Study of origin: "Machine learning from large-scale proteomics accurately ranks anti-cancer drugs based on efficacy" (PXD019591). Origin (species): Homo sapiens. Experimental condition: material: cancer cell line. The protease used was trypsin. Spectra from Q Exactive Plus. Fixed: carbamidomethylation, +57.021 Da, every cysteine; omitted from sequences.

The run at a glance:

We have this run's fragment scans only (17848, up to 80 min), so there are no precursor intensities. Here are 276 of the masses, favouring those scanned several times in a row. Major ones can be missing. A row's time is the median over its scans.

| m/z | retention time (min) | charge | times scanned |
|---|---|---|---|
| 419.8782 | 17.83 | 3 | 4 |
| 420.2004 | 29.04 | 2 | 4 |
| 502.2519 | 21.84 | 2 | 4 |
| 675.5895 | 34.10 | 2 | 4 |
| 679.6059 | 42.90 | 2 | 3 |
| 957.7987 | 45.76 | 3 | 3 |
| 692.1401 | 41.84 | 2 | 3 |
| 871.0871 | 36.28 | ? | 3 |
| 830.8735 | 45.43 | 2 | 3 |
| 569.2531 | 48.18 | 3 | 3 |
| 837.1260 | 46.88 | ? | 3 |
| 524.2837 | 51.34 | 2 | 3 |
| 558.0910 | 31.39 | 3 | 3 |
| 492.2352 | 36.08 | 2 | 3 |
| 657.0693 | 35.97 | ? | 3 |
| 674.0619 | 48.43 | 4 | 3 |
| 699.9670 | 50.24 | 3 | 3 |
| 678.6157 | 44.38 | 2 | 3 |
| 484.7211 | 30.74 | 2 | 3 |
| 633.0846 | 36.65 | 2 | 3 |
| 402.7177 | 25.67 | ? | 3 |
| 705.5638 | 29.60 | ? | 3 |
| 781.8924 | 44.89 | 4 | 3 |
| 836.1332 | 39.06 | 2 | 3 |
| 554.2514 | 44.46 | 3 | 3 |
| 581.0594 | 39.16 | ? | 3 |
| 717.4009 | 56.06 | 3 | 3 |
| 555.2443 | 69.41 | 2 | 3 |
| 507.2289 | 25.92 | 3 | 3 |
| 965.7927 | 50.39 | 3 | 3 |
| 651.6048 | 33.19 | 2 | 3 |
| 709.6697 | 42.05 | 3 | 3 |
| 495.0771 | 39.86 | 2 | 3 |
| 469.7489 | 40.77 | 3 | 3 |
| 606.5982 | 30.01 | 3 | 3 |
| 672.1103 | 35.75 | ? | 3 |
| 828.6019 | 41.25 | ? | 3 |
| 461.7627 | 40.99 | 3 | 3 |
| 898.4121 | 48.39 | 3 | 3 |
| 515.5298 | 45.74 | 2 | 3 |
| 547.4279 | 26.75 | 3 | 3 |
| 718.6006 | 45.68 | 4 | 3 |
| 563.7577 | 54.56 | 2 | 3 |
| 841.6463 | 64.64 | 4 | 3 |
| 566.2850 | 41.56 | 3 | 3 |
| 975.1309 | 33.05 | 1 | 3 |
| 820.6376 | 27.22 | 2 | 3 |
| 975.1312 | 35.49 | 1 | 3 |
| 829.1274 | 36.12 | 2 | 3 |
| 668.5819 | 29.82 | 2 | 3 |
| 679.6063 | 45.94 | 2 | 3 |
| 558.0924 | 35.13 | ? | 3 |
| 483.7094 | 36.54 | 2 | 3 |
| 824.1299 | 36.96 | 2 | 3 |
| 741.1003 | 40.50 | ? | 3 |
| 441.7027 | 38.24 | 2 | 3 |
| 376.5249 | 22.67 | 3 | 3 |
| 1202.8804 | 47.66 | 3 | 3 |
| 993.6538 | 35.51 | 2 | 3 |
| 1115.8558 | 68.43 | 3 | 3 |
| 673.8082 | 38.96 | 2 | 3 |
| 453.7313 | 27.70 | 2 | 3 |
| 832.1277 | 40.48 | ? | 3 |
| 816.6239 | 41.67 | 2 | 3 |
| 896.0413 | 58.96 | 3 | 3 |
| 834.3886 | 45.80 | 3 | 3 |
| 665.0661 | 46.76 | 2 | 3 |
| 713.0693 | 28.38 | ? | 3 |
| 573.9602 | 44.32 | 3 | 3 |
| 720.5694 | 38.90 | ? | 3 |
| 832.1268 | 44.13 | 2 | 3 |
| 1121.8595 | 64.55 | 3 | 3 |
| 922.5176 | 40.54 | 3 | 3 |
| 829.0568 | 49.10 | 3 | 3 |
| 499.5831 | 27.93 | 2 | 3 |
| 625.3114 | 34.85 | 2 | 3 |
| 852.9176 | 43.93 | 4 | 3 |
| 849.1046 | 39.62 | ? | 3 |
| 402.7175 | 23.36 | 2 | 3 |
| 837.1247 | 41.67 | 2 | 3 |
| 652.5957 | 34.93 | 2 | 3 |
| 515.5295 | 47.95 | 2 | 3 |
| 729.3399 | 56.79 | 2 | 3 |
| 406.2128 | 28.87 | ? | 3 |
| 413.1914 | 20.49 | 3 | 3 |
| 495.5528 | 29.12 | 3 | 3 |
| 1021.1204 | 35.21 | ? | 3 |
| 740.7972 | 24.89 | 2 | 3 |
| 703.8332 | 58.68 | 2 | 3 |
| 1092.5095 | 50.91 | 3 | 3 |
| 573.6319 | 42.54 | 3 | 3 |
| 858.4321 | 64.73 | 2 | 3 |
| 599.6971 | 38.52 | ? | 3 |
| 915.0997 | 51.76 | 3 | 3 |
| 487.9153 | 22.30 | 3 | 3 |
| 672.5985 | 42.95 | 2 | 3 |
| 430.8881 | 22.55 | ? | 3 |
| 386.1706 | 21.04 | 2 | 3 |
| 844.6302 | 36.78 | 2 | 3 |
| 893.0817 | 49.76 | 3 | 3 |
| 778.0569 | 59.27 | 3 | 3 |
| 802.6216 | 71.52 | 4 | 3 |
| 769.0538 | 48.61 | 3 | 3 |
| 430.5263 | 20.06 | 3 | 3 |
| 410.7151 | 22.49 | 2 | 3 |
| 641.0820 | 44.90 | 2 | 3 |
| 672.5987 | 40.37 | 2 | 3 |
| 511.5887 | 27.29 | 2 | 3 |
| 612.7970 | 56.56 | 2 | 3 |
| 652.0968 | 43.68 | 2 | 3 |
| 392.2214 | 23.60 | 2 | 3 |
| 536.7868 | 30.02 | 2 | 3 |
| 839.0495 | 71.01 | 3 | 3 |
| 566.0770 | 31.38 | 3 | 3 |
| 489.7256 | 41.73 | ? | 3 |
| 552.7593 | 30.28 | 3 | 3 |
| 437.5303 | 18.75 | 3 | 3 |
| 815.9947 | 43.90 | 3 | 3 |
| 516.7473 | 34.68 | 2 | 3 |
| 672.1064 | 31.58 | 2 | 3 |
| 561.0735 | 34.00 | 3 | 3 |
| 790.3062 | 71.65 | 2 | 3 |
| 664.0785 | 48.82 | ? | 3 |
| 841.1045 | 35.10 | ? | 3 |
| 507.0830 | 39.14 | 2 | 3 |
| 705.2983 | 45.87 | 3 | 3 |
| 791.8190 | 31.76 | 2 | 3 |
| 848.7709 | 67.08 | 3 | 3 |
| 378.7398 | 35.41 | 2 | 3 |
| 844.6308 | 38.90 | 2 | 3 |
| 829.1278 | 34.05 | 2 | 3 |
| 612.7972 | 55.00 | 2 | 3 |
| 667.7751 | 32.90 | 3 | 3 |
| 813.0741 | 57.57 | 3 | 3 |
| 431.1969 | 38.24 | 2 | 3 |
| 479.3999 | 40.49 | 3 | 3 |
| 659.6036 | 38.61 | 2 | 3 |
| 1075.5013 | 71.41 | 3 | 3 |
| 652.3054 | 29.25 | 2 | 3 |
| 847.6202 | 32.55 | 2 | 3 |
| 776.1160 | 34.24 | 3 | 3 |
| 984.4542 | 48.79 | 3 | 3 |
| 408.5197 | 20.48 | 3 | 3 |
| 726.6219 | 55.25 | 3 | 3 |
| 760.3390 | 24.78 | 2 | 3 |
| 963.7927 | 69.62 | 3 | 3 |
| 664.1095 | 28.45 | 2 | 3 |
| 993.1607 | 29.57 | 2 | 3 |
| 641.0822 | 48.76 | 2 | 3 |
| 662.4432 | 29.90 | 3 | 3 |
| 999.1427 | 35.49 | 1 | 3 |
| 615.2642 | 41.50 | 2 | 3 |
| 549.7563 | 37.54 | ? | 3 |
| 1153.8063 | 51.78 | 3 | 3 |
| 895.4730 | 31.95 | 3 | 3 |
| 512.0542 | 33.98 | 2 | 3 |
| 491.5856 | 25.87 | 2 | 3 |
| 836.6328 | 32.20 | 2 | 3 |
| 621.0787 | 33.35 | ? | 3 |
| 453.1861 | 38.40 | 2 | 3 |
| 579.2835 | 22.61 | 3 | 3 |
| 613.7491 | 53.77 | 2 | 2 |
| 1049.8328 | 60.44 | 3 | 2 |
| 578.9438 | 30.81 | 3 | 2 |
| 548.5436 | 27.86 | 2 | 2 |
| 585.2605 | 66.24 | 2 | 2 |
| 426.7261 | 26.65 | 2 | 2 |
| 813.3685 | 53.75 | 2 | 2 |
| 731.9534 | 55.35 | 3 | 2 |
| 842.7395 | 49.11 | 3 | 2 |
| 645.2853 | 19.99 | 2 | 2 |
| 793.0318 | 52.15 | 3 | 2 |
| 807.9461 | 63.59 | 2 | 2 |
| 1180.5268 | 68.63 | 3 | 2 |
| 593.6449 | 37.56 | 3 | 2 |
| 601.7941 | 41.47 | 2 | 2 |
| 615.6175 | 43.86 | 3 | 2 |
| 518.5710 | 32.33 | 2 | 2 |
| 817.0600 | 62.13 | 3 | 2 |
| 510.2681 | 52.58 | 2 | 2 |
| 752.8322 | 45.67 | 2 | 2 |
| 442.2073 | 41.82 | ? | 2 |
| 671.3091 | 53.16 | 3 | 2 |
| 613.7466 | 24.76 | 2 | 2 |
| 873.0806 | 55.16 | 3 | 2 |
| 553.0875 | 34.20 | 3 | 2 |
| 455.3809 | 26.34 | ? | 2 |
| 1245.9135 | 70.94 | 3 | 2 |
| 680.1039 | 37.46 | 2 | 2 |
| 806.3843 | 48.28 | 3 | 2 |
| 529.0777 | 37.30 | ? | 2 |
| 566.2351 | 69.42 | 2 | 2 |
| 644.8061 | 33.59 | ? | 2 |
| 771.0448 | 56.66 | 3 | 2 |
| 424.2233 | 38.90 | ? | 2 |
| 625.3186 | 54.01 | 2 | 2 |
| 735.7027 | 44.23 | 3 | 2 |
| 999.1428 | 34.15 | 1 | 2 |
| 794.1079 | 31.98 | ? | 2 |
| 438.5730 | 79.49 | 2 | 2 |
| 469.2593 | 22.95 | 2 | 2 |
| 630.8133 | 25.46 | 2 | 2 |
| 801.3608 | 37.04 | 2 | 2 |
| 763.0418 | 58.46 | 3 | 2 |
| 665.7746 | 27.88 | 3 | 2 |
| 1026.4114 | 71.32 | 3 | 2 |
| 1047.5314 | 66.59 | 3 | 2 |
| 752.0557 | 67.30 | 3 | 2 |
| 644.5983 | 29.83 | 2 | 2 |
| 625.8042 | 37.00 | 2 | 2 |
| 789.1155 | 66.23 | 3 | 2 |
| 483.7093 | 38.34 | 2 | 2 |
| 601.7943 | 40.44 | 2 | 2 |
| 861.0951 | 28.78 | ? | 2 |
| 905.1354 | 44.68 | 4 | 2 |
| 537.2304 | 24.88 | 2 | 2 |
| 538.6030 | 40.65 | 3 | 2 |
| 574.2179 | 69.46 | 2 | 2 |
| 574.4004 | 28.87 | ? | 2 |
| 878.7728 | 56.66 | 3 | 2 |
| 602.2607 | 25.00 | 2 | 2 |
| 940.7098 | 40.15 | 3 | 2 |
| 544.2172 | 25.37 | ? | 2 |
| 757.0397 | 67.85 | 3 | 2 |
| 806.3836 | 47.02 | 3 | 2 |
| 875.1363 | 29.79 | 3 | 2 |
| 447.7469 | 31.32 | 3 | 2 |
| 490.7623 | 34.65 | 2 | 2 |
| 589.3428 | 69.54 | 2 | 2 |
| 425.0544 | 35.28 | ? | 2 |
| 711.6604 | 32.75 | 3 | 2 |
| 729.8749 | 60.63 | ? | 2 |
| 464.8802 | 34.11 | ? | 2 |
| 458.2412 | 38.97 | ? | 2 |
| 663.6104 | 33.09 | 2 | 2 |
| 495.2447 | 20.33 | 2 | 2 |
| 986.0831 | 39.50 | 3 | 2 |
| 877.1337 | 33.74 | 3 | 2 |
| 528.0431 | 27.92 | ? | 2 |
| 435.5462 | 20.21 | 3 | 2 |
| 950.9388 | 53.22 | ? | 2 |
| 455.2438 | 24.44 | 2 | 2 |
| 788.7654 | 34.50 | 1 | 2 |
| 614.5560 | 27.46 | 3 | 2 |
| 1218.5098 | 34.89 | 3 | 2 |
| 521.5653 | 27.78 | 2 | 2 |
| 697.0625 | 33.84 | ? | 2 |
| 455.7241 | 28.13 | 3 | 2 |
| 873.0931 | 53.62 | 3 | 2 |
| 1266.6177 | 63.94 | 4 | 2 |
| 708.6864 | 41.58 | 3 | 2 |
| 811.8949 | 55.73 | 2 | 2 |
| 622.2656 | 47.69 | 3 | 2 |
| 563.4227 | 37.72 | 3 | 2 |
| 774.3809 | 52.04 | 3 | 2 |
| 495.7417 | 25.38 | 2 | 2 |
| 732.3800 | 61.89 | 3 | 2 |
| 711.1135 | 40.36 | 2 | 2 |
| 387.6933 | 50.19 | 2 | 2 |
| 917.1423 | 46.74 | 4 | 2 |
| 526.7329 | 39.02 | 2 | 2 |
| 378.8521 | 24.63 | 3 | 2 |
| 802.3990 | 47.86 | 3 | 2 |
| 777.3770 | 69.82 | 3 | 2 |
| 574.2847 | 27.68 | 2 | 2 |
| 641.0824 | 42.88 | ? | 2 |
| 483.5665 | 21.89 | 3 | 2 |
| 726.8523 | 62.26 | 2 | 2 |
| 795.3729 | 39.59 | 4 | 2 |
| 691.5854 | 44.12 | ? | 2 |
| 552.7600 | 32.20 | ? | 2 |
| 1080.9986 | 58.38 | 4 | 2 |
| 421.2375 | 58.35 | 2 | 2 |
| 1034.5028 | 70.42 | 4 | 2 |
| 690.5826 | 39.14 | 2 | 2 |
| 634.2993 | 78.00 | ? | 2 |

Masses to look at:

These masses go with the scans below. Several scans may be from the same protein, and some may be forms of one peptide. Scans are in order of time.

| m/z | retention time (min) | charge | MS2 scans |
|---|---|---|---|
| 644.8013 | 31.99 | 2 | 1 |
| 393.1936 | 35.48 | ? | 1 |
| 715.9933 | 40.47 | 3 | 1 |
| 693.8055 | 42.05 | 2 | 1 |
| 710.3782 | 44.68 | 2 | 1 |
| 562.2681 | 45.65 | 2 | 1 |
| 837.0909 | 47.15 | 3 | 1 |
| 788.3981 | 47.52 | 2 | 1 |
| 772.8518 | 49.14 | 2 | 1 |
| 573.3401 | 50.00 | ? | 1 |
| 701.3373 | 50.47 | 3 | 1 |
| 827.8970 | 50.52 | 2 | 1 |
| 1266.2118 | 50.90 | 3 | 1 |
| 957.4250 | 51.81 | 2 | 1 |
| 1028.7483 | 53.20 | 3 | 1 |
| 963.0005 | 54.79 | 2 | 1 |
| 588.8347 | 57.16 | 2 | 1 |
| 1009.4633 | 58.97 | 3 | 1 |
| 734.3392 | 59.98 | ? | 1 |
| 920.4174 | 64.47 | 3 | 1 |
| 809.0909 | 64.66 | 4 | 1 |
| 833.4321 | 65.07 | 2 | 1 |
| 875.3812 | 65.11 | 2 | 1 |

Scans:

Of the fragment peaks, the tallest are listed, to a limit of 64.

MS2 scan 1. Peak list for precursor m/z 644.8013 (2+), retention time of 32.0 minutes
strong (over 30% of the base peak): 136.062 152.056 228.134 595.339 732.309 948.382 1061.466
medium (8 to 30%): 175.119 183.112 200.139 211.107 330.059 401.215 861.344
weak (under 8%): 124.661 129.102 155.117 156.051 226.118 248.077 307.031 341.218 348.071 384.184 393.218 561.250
Peak labels:
ion	m/z
y1 +R	175.12
y3 +PE	401.22
y4 +C	561.25
y6 +GN	732.31
y7 +E	861.34
y8 +S	948.38
y9 +I	1061.47
b2 +IN	228.13
b3 +I	341.22
y3-NH3	384.18
b2-NH3	211.11
a2	200.14
Peptide: INISEGNCPER (99%)
From: Poly(rC)-binding protein 1 (PCBP1, Q15365) (or a close relative)

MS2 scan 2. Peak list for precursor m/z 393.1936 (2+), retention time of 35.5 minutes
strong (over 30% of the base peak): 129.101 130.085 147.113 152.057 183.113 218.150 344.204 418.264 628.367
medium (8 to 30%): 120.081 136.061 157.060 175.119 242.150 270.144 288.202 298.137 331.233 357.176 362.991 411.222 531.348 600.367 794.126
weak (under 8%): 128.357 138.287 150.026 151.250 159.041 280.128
Peak labels:
ion	m/z
y1 +K	147.11
y2 +A	218.15
y3 +L	331.23
y4 +S	418.26
y5 +L	531.35
y1-H2O	129.10
y1-NH3	130.09
y6-H3PO4	600.37
b2-H3PO4	157.06
b3-H3PO4	270.14
b4-H3PO4	357.18
p-H3PO4^2	344.20
Peptide: SS[Phospho]LSLAK (75%) / S[Phospho]SLSLAK (25%)
The site of the modification is ambiguous.
From: Rho guanine nucleotide exchange factor 2 (ARHGEF2, Q92974)

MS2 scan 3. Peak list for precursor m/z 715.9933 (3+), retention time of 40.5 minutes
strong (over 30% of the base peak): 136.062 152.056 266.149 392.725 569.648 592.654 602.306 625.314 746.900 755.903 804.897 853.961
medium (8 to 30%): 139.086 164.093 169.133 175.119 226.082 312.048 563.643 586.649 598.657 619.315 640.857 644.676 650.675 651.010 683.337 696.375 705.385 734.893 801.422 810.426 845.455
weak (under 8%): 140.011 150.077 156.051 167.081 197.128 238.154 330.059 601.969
Peak labels: none made
Peptide: unknown

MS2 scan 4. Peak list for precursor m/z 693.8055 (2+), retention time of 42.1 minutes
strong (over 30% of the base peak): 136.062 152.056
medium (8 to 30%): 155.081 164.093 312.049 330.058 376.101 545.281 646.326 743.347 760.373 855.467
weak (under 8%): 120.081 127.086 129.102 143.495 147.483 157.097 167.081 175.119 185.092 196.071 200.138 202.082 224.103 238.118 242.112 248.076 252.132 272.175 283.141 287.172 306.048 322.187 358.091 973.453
Peak labels:
ion	m/z
y1 +R	175.12
y2 +F	322.19
b2 +GP	155.08
b3 +S	242.11
y5-H3PO4	545.28
y6-H3PO4	646.33
y7-H3PO4	760.37
b3-H2O	224.10
a2	127.09
imm F	120.08
Peptide: GPSSSLNTPGS[Phospho]FR (70%) / GPSSSLNT[Phospho]PGSFR (25%)
The site of the modification is ambiguous.
From: Nuclear distribution protein nudE homolog 1 (NDE1, Q9NXR1)

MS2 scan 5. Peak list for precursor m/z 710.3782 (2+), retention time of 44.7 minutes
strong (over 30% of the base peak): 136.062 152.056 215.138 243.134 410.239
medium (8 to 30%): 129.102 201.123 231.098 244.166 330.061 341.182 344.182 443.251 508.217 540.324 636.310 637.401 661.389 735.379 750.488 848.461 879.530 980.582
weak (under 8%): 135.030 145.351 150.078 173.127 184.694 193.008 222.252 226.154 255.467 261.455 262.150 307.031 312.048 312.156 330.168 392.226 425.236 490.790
Peak labels:
ion	m/z
y2 +PK	244.17
y4 +PS[Phospho]	508.22
y5 +K	636.31
y6 +V	735.38
y7 +I	848.46
b2 +LE	243.13
b4 +VT	443.25
y1-H2O	129.10
y2-H2O	226.15
y4-H3PO4	410.24
y6-H3PO4	637.40
y7-H3PO4	750.49
y8-H3PO4	879.53
y9-H3PO4	980.58
y9-H3PO4^2	490.79
y10-H3PO4^2	540.32
b4-H2O	425.24
a2	215.14
p-H3PO4^2	661.39
internal VT-CO	173.13
internal VT	201.12
internal TE	231.10
internal EVT-H2O	312.16
internal EVT	330.17
internal TEI	344.18
Peptide: LEVTEIVKPS[Phospho]PK (99%)
From: E3 ubiquitin-protein ligase RBBP6 (RBBP6, Q7Z6E9)

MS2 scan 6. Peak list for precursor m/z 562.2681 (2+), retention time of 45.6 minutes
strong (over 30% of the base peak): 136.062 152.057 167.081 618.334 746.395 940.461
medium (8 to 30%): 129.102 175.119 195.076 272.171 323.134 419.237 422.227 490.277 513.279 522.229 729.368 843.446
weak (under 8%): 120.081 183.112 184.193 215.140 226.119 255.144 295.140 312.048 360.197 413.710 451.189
Peak labels:
ion	m/z
y1 +R	175.12
y2 +P	272.17
y3 +F	419.24
y4 +A	490.28
y5 +Q	618.33
y6 +Q	746.40
y7 +P	843.45
y7^2	422.23
y2-NH3	255.14
y6-NH3	729.37
y7-NH3^2	413.71
b2-H3PO4	183.11
p-H3PO4^2	513.28
internal PQ	226.12
imm F	120.08
Peptide: LS[Phospho]PQQAFPR (99%)
From: Brain-enriched guanylate kinase-associated protein (BEGAIN, Q9BUH8)

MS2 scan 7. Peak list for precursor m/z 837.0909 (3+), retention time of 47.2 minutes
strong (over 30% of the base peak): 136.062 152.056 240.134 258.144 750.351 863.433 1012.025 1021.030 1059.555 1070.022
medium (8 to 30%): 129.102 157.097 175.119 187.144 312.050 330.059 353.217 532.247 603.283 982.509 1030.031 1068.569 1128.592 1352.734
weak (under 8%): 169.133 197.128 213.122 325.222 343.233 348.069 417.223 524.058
Peak labels:
ion	m/z
y1 +R	175.12
y5	532.25
y6 +A	603.28
y7 +F	750.35
y8 +I	863.43
y10 +PV	1059.56
y19^2	1070.02
b2 +GV	157.10
b3 +T	258.14
y19-H3PO4^2	1021.03
b3-H2O	240.13
b4-H2O	353.22
b13-H3PO4	1352.73
a2	129.10
internal PV-CO	169.13
internal PV	197.13
internal PYR	417.22
Peptide: GVTIPYRPKPSSS[Phospho]PVIFAGGQDR (65%) / GVTIPYRPKPS[Phospho]SSPVIFAGGQDR (10%) / GVTIPYRPKPSS[Phospho]SPVIFAGGQDR (10%)
The site of the modification is ambiguous.
From: Poly(rC)-binding protein 2 (PCBP2, Q15366)

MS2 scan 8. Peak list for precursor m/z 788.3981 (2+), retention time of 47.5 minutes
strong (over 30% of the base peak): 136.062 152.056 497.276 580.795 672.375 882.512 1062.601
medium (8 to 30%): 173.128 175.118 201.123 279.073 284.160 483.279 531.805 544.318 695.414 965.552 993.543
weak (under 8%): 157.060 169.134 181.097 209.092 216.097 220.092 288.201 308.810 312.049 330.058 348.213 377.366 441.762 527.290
Peak labels:
ion	m/z
y1 +R	175.12
y2 +L	288.20
y4 +QQ	544.32
y5 +Q	672.38
y7 +PI	882.51
y7^2	441.76
y9^2 +PT[Phospho]	580.80
b2 +SL	201.12
y4-NH3	527.29
y8-H3PO4	965.55
y8-H3PO4^2	483.28
y9-H3PO4	1062.60
y9-H3PO4^2	531.81
b3-H2O	284.16
a2	173.13
internal TN	216.10
internal PT[Phospho]	279.07
Peptide: SLTNPT[Phospho]PIQQQLR (99%)
From: Ras GTPase-activating protein nGAP (RASAL2, Q9UJF2)

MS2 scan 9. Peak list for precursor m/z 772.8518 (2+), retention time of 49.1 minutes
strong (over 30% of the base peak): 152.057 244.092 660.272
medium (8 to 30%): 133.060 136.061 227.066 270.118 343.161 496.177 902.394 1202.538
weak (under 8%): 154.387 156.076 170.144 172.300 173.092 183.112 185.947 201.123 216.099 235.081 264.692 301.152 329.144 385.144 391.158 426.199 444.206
Peak labels:
ion	m/z
y1 +H	156.08
y2 +N	270.12
y3 +D	385.14
y5 +FQ	660.27
y7 +EI	902.39
y10 +TAQ	1202.54
b2 +DQ	244.09
b3 +V	343.16
b4 +T	444.21
y4-NH3	496.18
b2-NH3	227.07
b4-H2O	426.20
a2	216.10
internal TA	173.09
internal VT-H2O	183.11
internal VT	201.12
internal TAQ	301.15
internal AQE	329.14
internal FQD	391.16
Peptide: DQVTAQEIFQDNH (99%)
From: X-ray repair cross-complementing protein 5 (XRCC5, P13010)

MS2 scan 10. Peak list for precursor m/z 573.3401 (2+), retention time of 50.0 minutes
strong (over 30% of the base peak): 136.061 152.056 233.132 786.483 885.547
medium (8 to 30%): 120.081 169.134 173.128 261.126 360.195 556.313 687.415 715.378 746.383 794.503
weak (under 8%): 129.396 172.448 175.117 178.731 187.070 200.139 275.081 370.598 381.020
Peak labels:
ion	m/z
y1 +R	175.12
y6	687.42
y7 +V	786.48
y8 +V	885.55
b2 +M[Oxidation]L	261.13
b3 +V	360.20
y5-H2O	556.31
a2	233.13
Peptide: M[Oxidation]LVVLLQGTR (75%)
From: Annexin A6 (ANXA6, P08133), if the peptide is right

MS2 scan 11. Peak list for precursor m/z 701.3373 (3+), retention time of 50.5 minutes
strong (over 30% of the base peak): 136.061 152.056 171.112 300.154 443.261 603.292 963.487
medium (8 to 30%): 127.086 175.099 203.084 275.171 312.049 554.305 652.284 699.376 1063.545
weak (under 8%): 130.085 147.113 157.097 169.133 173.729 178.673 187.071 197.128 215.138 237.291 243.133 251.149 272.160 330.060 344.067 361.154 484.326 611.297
Peak labels:
ion	m/z
y1 +K	147.11
y3 +GA	275.17
y5 +PA	443.26
b2 +LG	171.11
b3 +E	300.15
y1-NH3	130.09
a3	272.16
internal TMQ	361.15
Peptide: LGELTMQLHPVADSS[Phospho]PAGAK (70%) / LGELTMQLHPVADS[Phospho]SPAGAK (20%)
The site of the modification is ambiguous.
From: BPTF-associated chromatin complex component 1 (BACC1, Q8IXM2)

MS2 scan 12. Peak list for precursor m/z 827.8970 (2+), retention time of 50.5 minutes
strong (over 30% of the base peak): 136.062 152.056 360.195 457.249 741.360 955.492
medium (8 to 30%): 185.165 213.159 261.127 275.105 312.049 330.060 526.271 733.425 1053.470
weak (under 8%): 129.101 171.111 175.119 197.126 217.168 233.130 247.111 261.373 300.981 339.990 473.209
Peak labels:
ion	m/z
y1 +R	175.12
y4 +PQG	457.25
y9	1053.47
b2 +LV	213.16
b3 +M[Oxidation]	360.20
y5-H3PO4	526.27
y7-H3PO4	741.36
y9-H3PO4	955.49
a2	185.17
internal M[Oxidation]L-CO	233.13
internal VM[Oxidation]	247.11
internal M[Oxidation]L	261.13
Peptide: LVM[Oxidation]LETLSQS[Phospho]PQGR (70%)
From: Poly(rC)-binding protein 1 (PCBP1, Q15365), if the peptide is right

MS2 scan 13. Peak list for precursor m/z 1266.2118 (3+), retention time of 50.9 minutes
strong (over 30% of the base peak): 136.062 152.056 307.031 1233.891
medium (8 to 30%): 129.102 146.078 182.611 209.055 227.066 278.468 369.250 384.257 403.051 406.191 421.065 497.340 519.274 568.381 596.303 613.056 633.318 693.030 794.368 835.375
Peak labels:
ion	m/z
y4	406.19
y5 +I	519.27
y6 +N	633.32
b4	384.26
b5 +L	497.34
b6 +A	568.38
y1-H2O	129.10
internal AALL	369.25
Peptide: KAALLAQYADVTDEEDEADEKDDS[Phospho]GATTMNIGSDK (20%) / KAALLAQYADVTDEEDEADEKDDSGAT[Phospho]TMNIGSDK (15%) / KAALLAQY[Phospho]ADVTDEEDEADEKDDSGATTMNIGSDK (10%) / KAALLAQYADVTDEEDEADEKDDSGATT[Phospho]MNIGSDK (10%)
The site of the modification is ambiguous.
From: Coiled-coil domain-containing protein 43 (CCDC43, Q96MW1), if the peptide is right

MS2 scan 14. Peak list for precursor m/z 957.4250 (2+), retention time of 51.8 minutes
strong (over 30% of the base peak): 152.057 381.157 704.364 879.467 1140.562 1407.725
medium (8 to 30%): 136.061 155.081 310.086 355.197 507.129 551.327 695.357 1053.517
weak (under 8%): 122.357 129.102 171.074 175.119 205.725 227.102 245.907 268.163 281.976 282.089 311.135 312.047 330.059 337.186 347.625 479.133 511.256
Peak labels: none made
Peptide: unidentified

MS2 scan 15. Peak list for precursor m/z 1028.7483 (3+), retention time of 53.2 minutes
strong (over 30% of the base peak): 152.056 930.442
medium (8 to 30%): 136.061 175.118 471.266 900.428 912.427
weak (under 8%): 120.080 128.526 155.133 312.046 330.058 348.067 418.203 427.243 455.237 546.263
Peak labels:
ion	m/z
y1 +R	175.12
y3 +QD	418.20
y4 +Q	546.26
b4	455.24
a4	427.24
imm F	120.08
Peptide: FGIHVYQFPECDS[Phospho]DEDEDFKQQDR (40%) / FGIHVY[Phospho]QFPECDSDEDEDFKQQDR (20%)
The site of the modification is ambiguous.
From: Septin-5 (SEPTIN5, Q99719), if the peptide is right

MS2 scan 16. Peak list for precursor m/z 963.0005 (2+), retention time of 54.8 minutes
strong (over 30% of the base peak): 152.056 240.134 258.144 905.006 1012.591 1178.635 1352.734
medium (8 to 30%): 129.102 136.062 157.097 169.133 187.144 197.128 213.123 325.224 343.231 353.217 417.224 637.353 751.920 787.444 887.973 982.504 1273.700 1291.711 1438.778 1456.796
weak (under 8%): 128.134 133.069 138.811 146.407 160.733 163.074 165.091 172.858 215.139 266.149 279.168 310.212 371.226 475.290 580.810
Peak labels:
ion	m/z
y2 +IF	279.17
y4 +PV	475.29
b2 +GV	157.10
b3 +T	258.14
b4 +I	371.23
b7 +PYR	787.44
b9 +PK	1012.59
y13-H3PO4	1456.80
b3-H2O	240.13
b4-H2O	353.22
b13-H3PO4	1352.73
a2	129.10
a4	343.23
internal PV-CO	169.13
internal TI-CO	187.14
internal PV	197.13
internal TI	215.14
internal PVI	310.21
internal PYR	417.22
Peptide: GVTIPYRPKPSSS[Phospho]PVIF (60%) / GVTIPYRPKPSS[Phospho]SPVIF (20%) / GVTIPYRPKPS[Phospho]SSPVIF (10%)
The site of the modification is ambiguous.
From: Poly(rC)-binding protein 2 (PCBP2, Q15366)

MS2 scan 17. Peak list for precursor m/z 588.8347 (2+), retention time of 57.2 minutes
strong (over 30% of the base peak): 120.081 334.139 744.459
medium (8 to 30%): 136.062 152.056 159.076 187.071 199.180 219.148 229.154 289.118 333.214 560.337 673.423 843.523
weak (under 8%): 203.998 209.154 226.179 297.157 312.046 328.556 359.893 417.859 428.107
Peak labels:
ion	m/z
y3 +SVK	333.21
y5 +VQ	560.34
y6 +I	673.42
y7 +A	744.46
y8 +V	843.52
b2 +DA	187.07
b3 +F	334.14
y2-NH3	229.15
a2	159.08
imm F	120.08
Peptide: DAFVAIVQSVK (99%)
From: Annexin A6 (ANXA6, P08133)

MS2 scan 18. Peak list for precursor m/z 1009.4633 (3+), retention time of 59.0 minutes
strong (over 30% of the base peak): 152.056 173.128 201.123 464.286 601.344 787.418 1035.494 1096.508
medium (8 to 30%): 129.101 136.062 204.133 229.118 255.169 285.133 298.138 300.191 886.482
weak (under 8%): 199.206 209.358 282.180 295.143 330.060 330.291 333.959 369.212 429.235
Peak labels:
ion	m/z
y2 +GK	204.13
y4 +FL	464.29
y5 +H	601.34
y6 +W	787.42
y7 +V	886.48
b2 +SL	201.12
b3 +V	300.19
b4 +E	429.24
y1-H2O	129.10
b3-H2O	282.18
a2	173.13
internal VE	229.12
internal HF	285.13
Peptide: SLVESVSSS[Phospho]PNKESNEEEQVWHFLGK (35%) / SLVESVSSSPNKES[Phospho]NEEEQVWHFLGK (15%) / SLVESVS[Phospho]SSPNKESNEEEQVWHFLGK (15%) / SLVES[Phospho]VSSSPNKESNEEEQVWHFLGK (10%)
The site of the modification is ambiguous.
From: Inorganic pyrophosphatase 2, mitochondrial (PPA2, Q9H2U2), if the peptide is right

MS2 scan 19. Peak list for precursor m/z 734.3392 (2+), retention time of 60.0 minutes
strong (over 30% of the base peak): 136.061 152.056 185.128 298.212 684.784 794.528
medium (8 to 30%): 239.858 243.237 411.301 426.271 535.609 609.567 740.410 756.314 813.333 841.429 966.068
Peak labels:
ion	m/z
b2 +AL	185.13
b3 +L	298.21
b4 +L	411.30
Peptide: ALLLQGPSQSSS[Phospho]EA (20%) / ALLLQGPSQSS[Phospho]SEA (15%) / ALLLQGPS[Phospho]QSSSEA (10%) / ALLLQGPSQS[Phospho]SSEA (10%)
The site of the modification is ambiguous.
From: Regulator of G-protein signaling 19 (RGS19, P49795), if the peptide is right

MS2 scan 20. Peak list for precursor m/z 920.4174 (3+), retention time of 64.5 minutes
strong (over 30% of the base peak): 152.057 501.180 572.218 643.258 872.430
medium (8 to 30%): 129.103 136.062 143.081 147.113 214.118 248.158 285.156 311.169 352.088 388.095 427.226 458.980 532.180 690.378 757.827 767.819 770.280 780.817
Peak labels:
ion	m/z
y1 +K	147.11
y2 +T	248.16
y6	690.38
b2 +AA	143.08
b3 +A	214.12
b4 +A	285.16
b6 +AA	427.23
b11	872.43
y1-H2O	129.10
internal PSS[Phospho]	352.09
Peptide: AAAAAAAATMALAAPSS[Phospho]PTPES[Phospho]PTMLTK (40%) / AAAAAAAATMALAAPSSPT[Phospho]PES[Phospho]PTMLTK (15%) / AAAAAAAATMALAAPS[Phospho]SPTPES[Phospho]PTMLTK (10%) / AAAAAAAATMALAAPSS[Phospho]PT[Phospho]PESPTMLTK (10%)
The site of the modification is ambiguous.
From: Inner centromere protein (INCENP, Q9NQS7), if the peptide is right

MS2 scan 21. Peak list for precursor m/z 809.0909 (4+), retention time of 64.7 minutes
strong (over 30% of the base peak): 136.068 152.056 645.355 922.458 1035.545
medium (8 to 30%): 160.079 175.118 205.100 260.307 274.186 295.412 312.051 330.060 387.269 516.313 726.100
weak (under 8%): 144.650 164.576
Peak labels:
ion	m/z
y1 +R	175.12
y2 +V	274.19
y3 +L	387.27
y4 +E	516.31
y5 +E	645.36
y7 +NY	922.46
y8 +I	1035.55
a2	205.10
Peptide: MTEEEVEMLVAGHEDS[Phospho]NGCINYEELVR (45%) / MT[Phospho]EEEVEMLVAGHEDSNGCINYEELVR (40%)
The site of the modification is ambiguous.
From: a variant or close relative of Myosin light polypeptide 6 (MYL6, P60660)

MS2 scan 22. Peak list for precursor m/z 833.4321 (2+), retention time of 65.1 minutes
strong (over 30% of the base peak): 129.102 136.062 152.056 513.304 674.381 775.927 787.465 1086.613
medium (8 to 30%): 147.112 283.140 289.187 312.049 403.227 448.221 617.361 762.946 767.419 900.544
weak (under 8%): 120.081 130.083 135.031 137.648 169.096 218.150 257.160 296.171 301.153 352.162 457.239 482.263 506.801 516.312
Peak labels: none made
Peptide: unidentified

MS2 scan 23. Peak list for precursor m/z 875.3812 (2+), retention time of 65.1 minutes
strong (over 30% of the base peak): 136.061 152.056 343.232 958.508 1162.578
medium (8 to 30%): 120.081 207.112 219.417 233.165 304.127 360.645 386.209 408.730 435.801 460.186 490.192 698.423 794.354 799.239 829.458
Peak labels:
ion	m/z
y3 +PVK	343.23
y6 +LQN	698.42
y7 +M	829.46
y8 +E	958.51
y10 +GF	1162.58
b3-H3PO4	304.13
b5-H3PO4	490.19
imm F	120.08
Peptide: S[Phospho]FSADGFEMLQNPVK (45%) / SFS[Phospho]ADGFEMLQNPVK (45%)
The site of the modification is ambiguous.
From: Retroelement silencing factor 1 (RESF1, Q9HCM1)

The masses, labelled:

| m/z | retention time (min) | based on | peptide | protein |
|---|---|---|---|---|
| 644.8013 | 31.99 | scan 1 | INISEGNCPER | PCBP1 (or a close relative) |
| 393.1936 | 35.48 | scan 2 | SS[Phospho]LSLAK (site uncertain) | ARHGEF2 |
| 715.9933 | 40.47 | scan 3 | unknown | - |
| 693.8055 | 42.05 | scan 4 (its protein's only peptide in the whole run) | GPSSSLNTPGS[Phospho]FR (site uncertain) | NDE1 (rests on one peptide) |
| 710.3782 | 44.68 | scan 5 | LEVTEIVKPS[Phospho]PK | RBBP6 |
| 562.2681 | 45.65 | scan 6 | LS[Phospho]PQQAFPR | BEGAIN |
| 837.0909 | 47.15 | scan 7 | GVTIPYRPKPSSS[Phospho]PVIFAGGQDR (site uncertain) | PCBP2 |
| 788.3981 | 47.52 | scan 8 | SLTNPT[Phospho]PIQQQLR | RASAL2 |
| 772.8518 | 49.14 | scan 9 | DQVTAQEIFQDNH | XRCC5 |
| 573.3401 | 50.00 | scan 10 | M[Oxidation]LVVLLQGTR (uncertain) | ANXA6, if the peptide is right |
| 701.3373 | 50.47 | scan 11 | LGELTMQLHPVADSS[Phospho]PAGAK (site uncertain) | BACC1 |
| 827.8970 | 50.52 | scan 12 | LVM[Oxidation]LETLSQS[Phospho]PQGR (uncertain) | PCBP1, if the peptide is right |
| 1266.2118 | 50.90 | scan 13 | KAALLAQYADVTDEEDEADEKDDS[Phospho]GATTMNIGSDK (only a guess) | CCDC43, if the peptide is right |
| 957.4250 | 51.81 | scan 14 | unknown | - |
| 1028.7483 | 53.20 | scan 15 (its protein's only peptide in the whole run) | FGIHVYQFPECDS[Phospho]DEDEDFKQQDR (only a guess) | SEPTIN5, if the peptide is right (rests on one peptide) |
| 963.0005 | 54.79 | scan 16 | GVTIPYRPKPSSS[Phospho]PVIF (site uncertain) | PCBP2 |
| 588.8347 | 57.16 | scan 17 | DAFVAIVQSVK | ANXA6 |
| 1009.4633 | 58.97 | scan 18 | SLVESVSSS[Phospho]PNKESNEEEQVWHFLGK (only a guess) | PPA2, if the peptide is right |
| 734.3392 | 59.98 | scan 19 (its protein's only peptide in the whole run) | ALLLQGPSQSSS[Phospho]EA (only a guess) | RGS19, if the peptide is right (rests on one peptide) |
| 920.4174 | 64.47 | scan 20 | AAAAAAAATMALAAPSS[Phospho]PTPES[Phospho]PTMLTK (only a guess) | INCENP, if the peptide is right |
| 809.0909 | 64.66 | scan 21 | MTEEEVEMLVAGHEDS[Phospho]NGCINYEELVR (site uncertain) | a variant or close relative of MYL6 |
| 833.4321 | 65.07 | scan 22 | unknown | - |
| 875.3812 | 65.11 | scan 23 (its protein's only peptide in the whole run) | S[Phospho]FSADGFEMLQNPVK (site uncertain) | RESF1 (rests on one peptide) |

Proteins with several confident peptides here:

- Scans 7 and 16: 2 peptides of Poly(rC)-binding protein 2 (PCBP2, Q15366). These scans cover residues 177-199 of its 365 residues.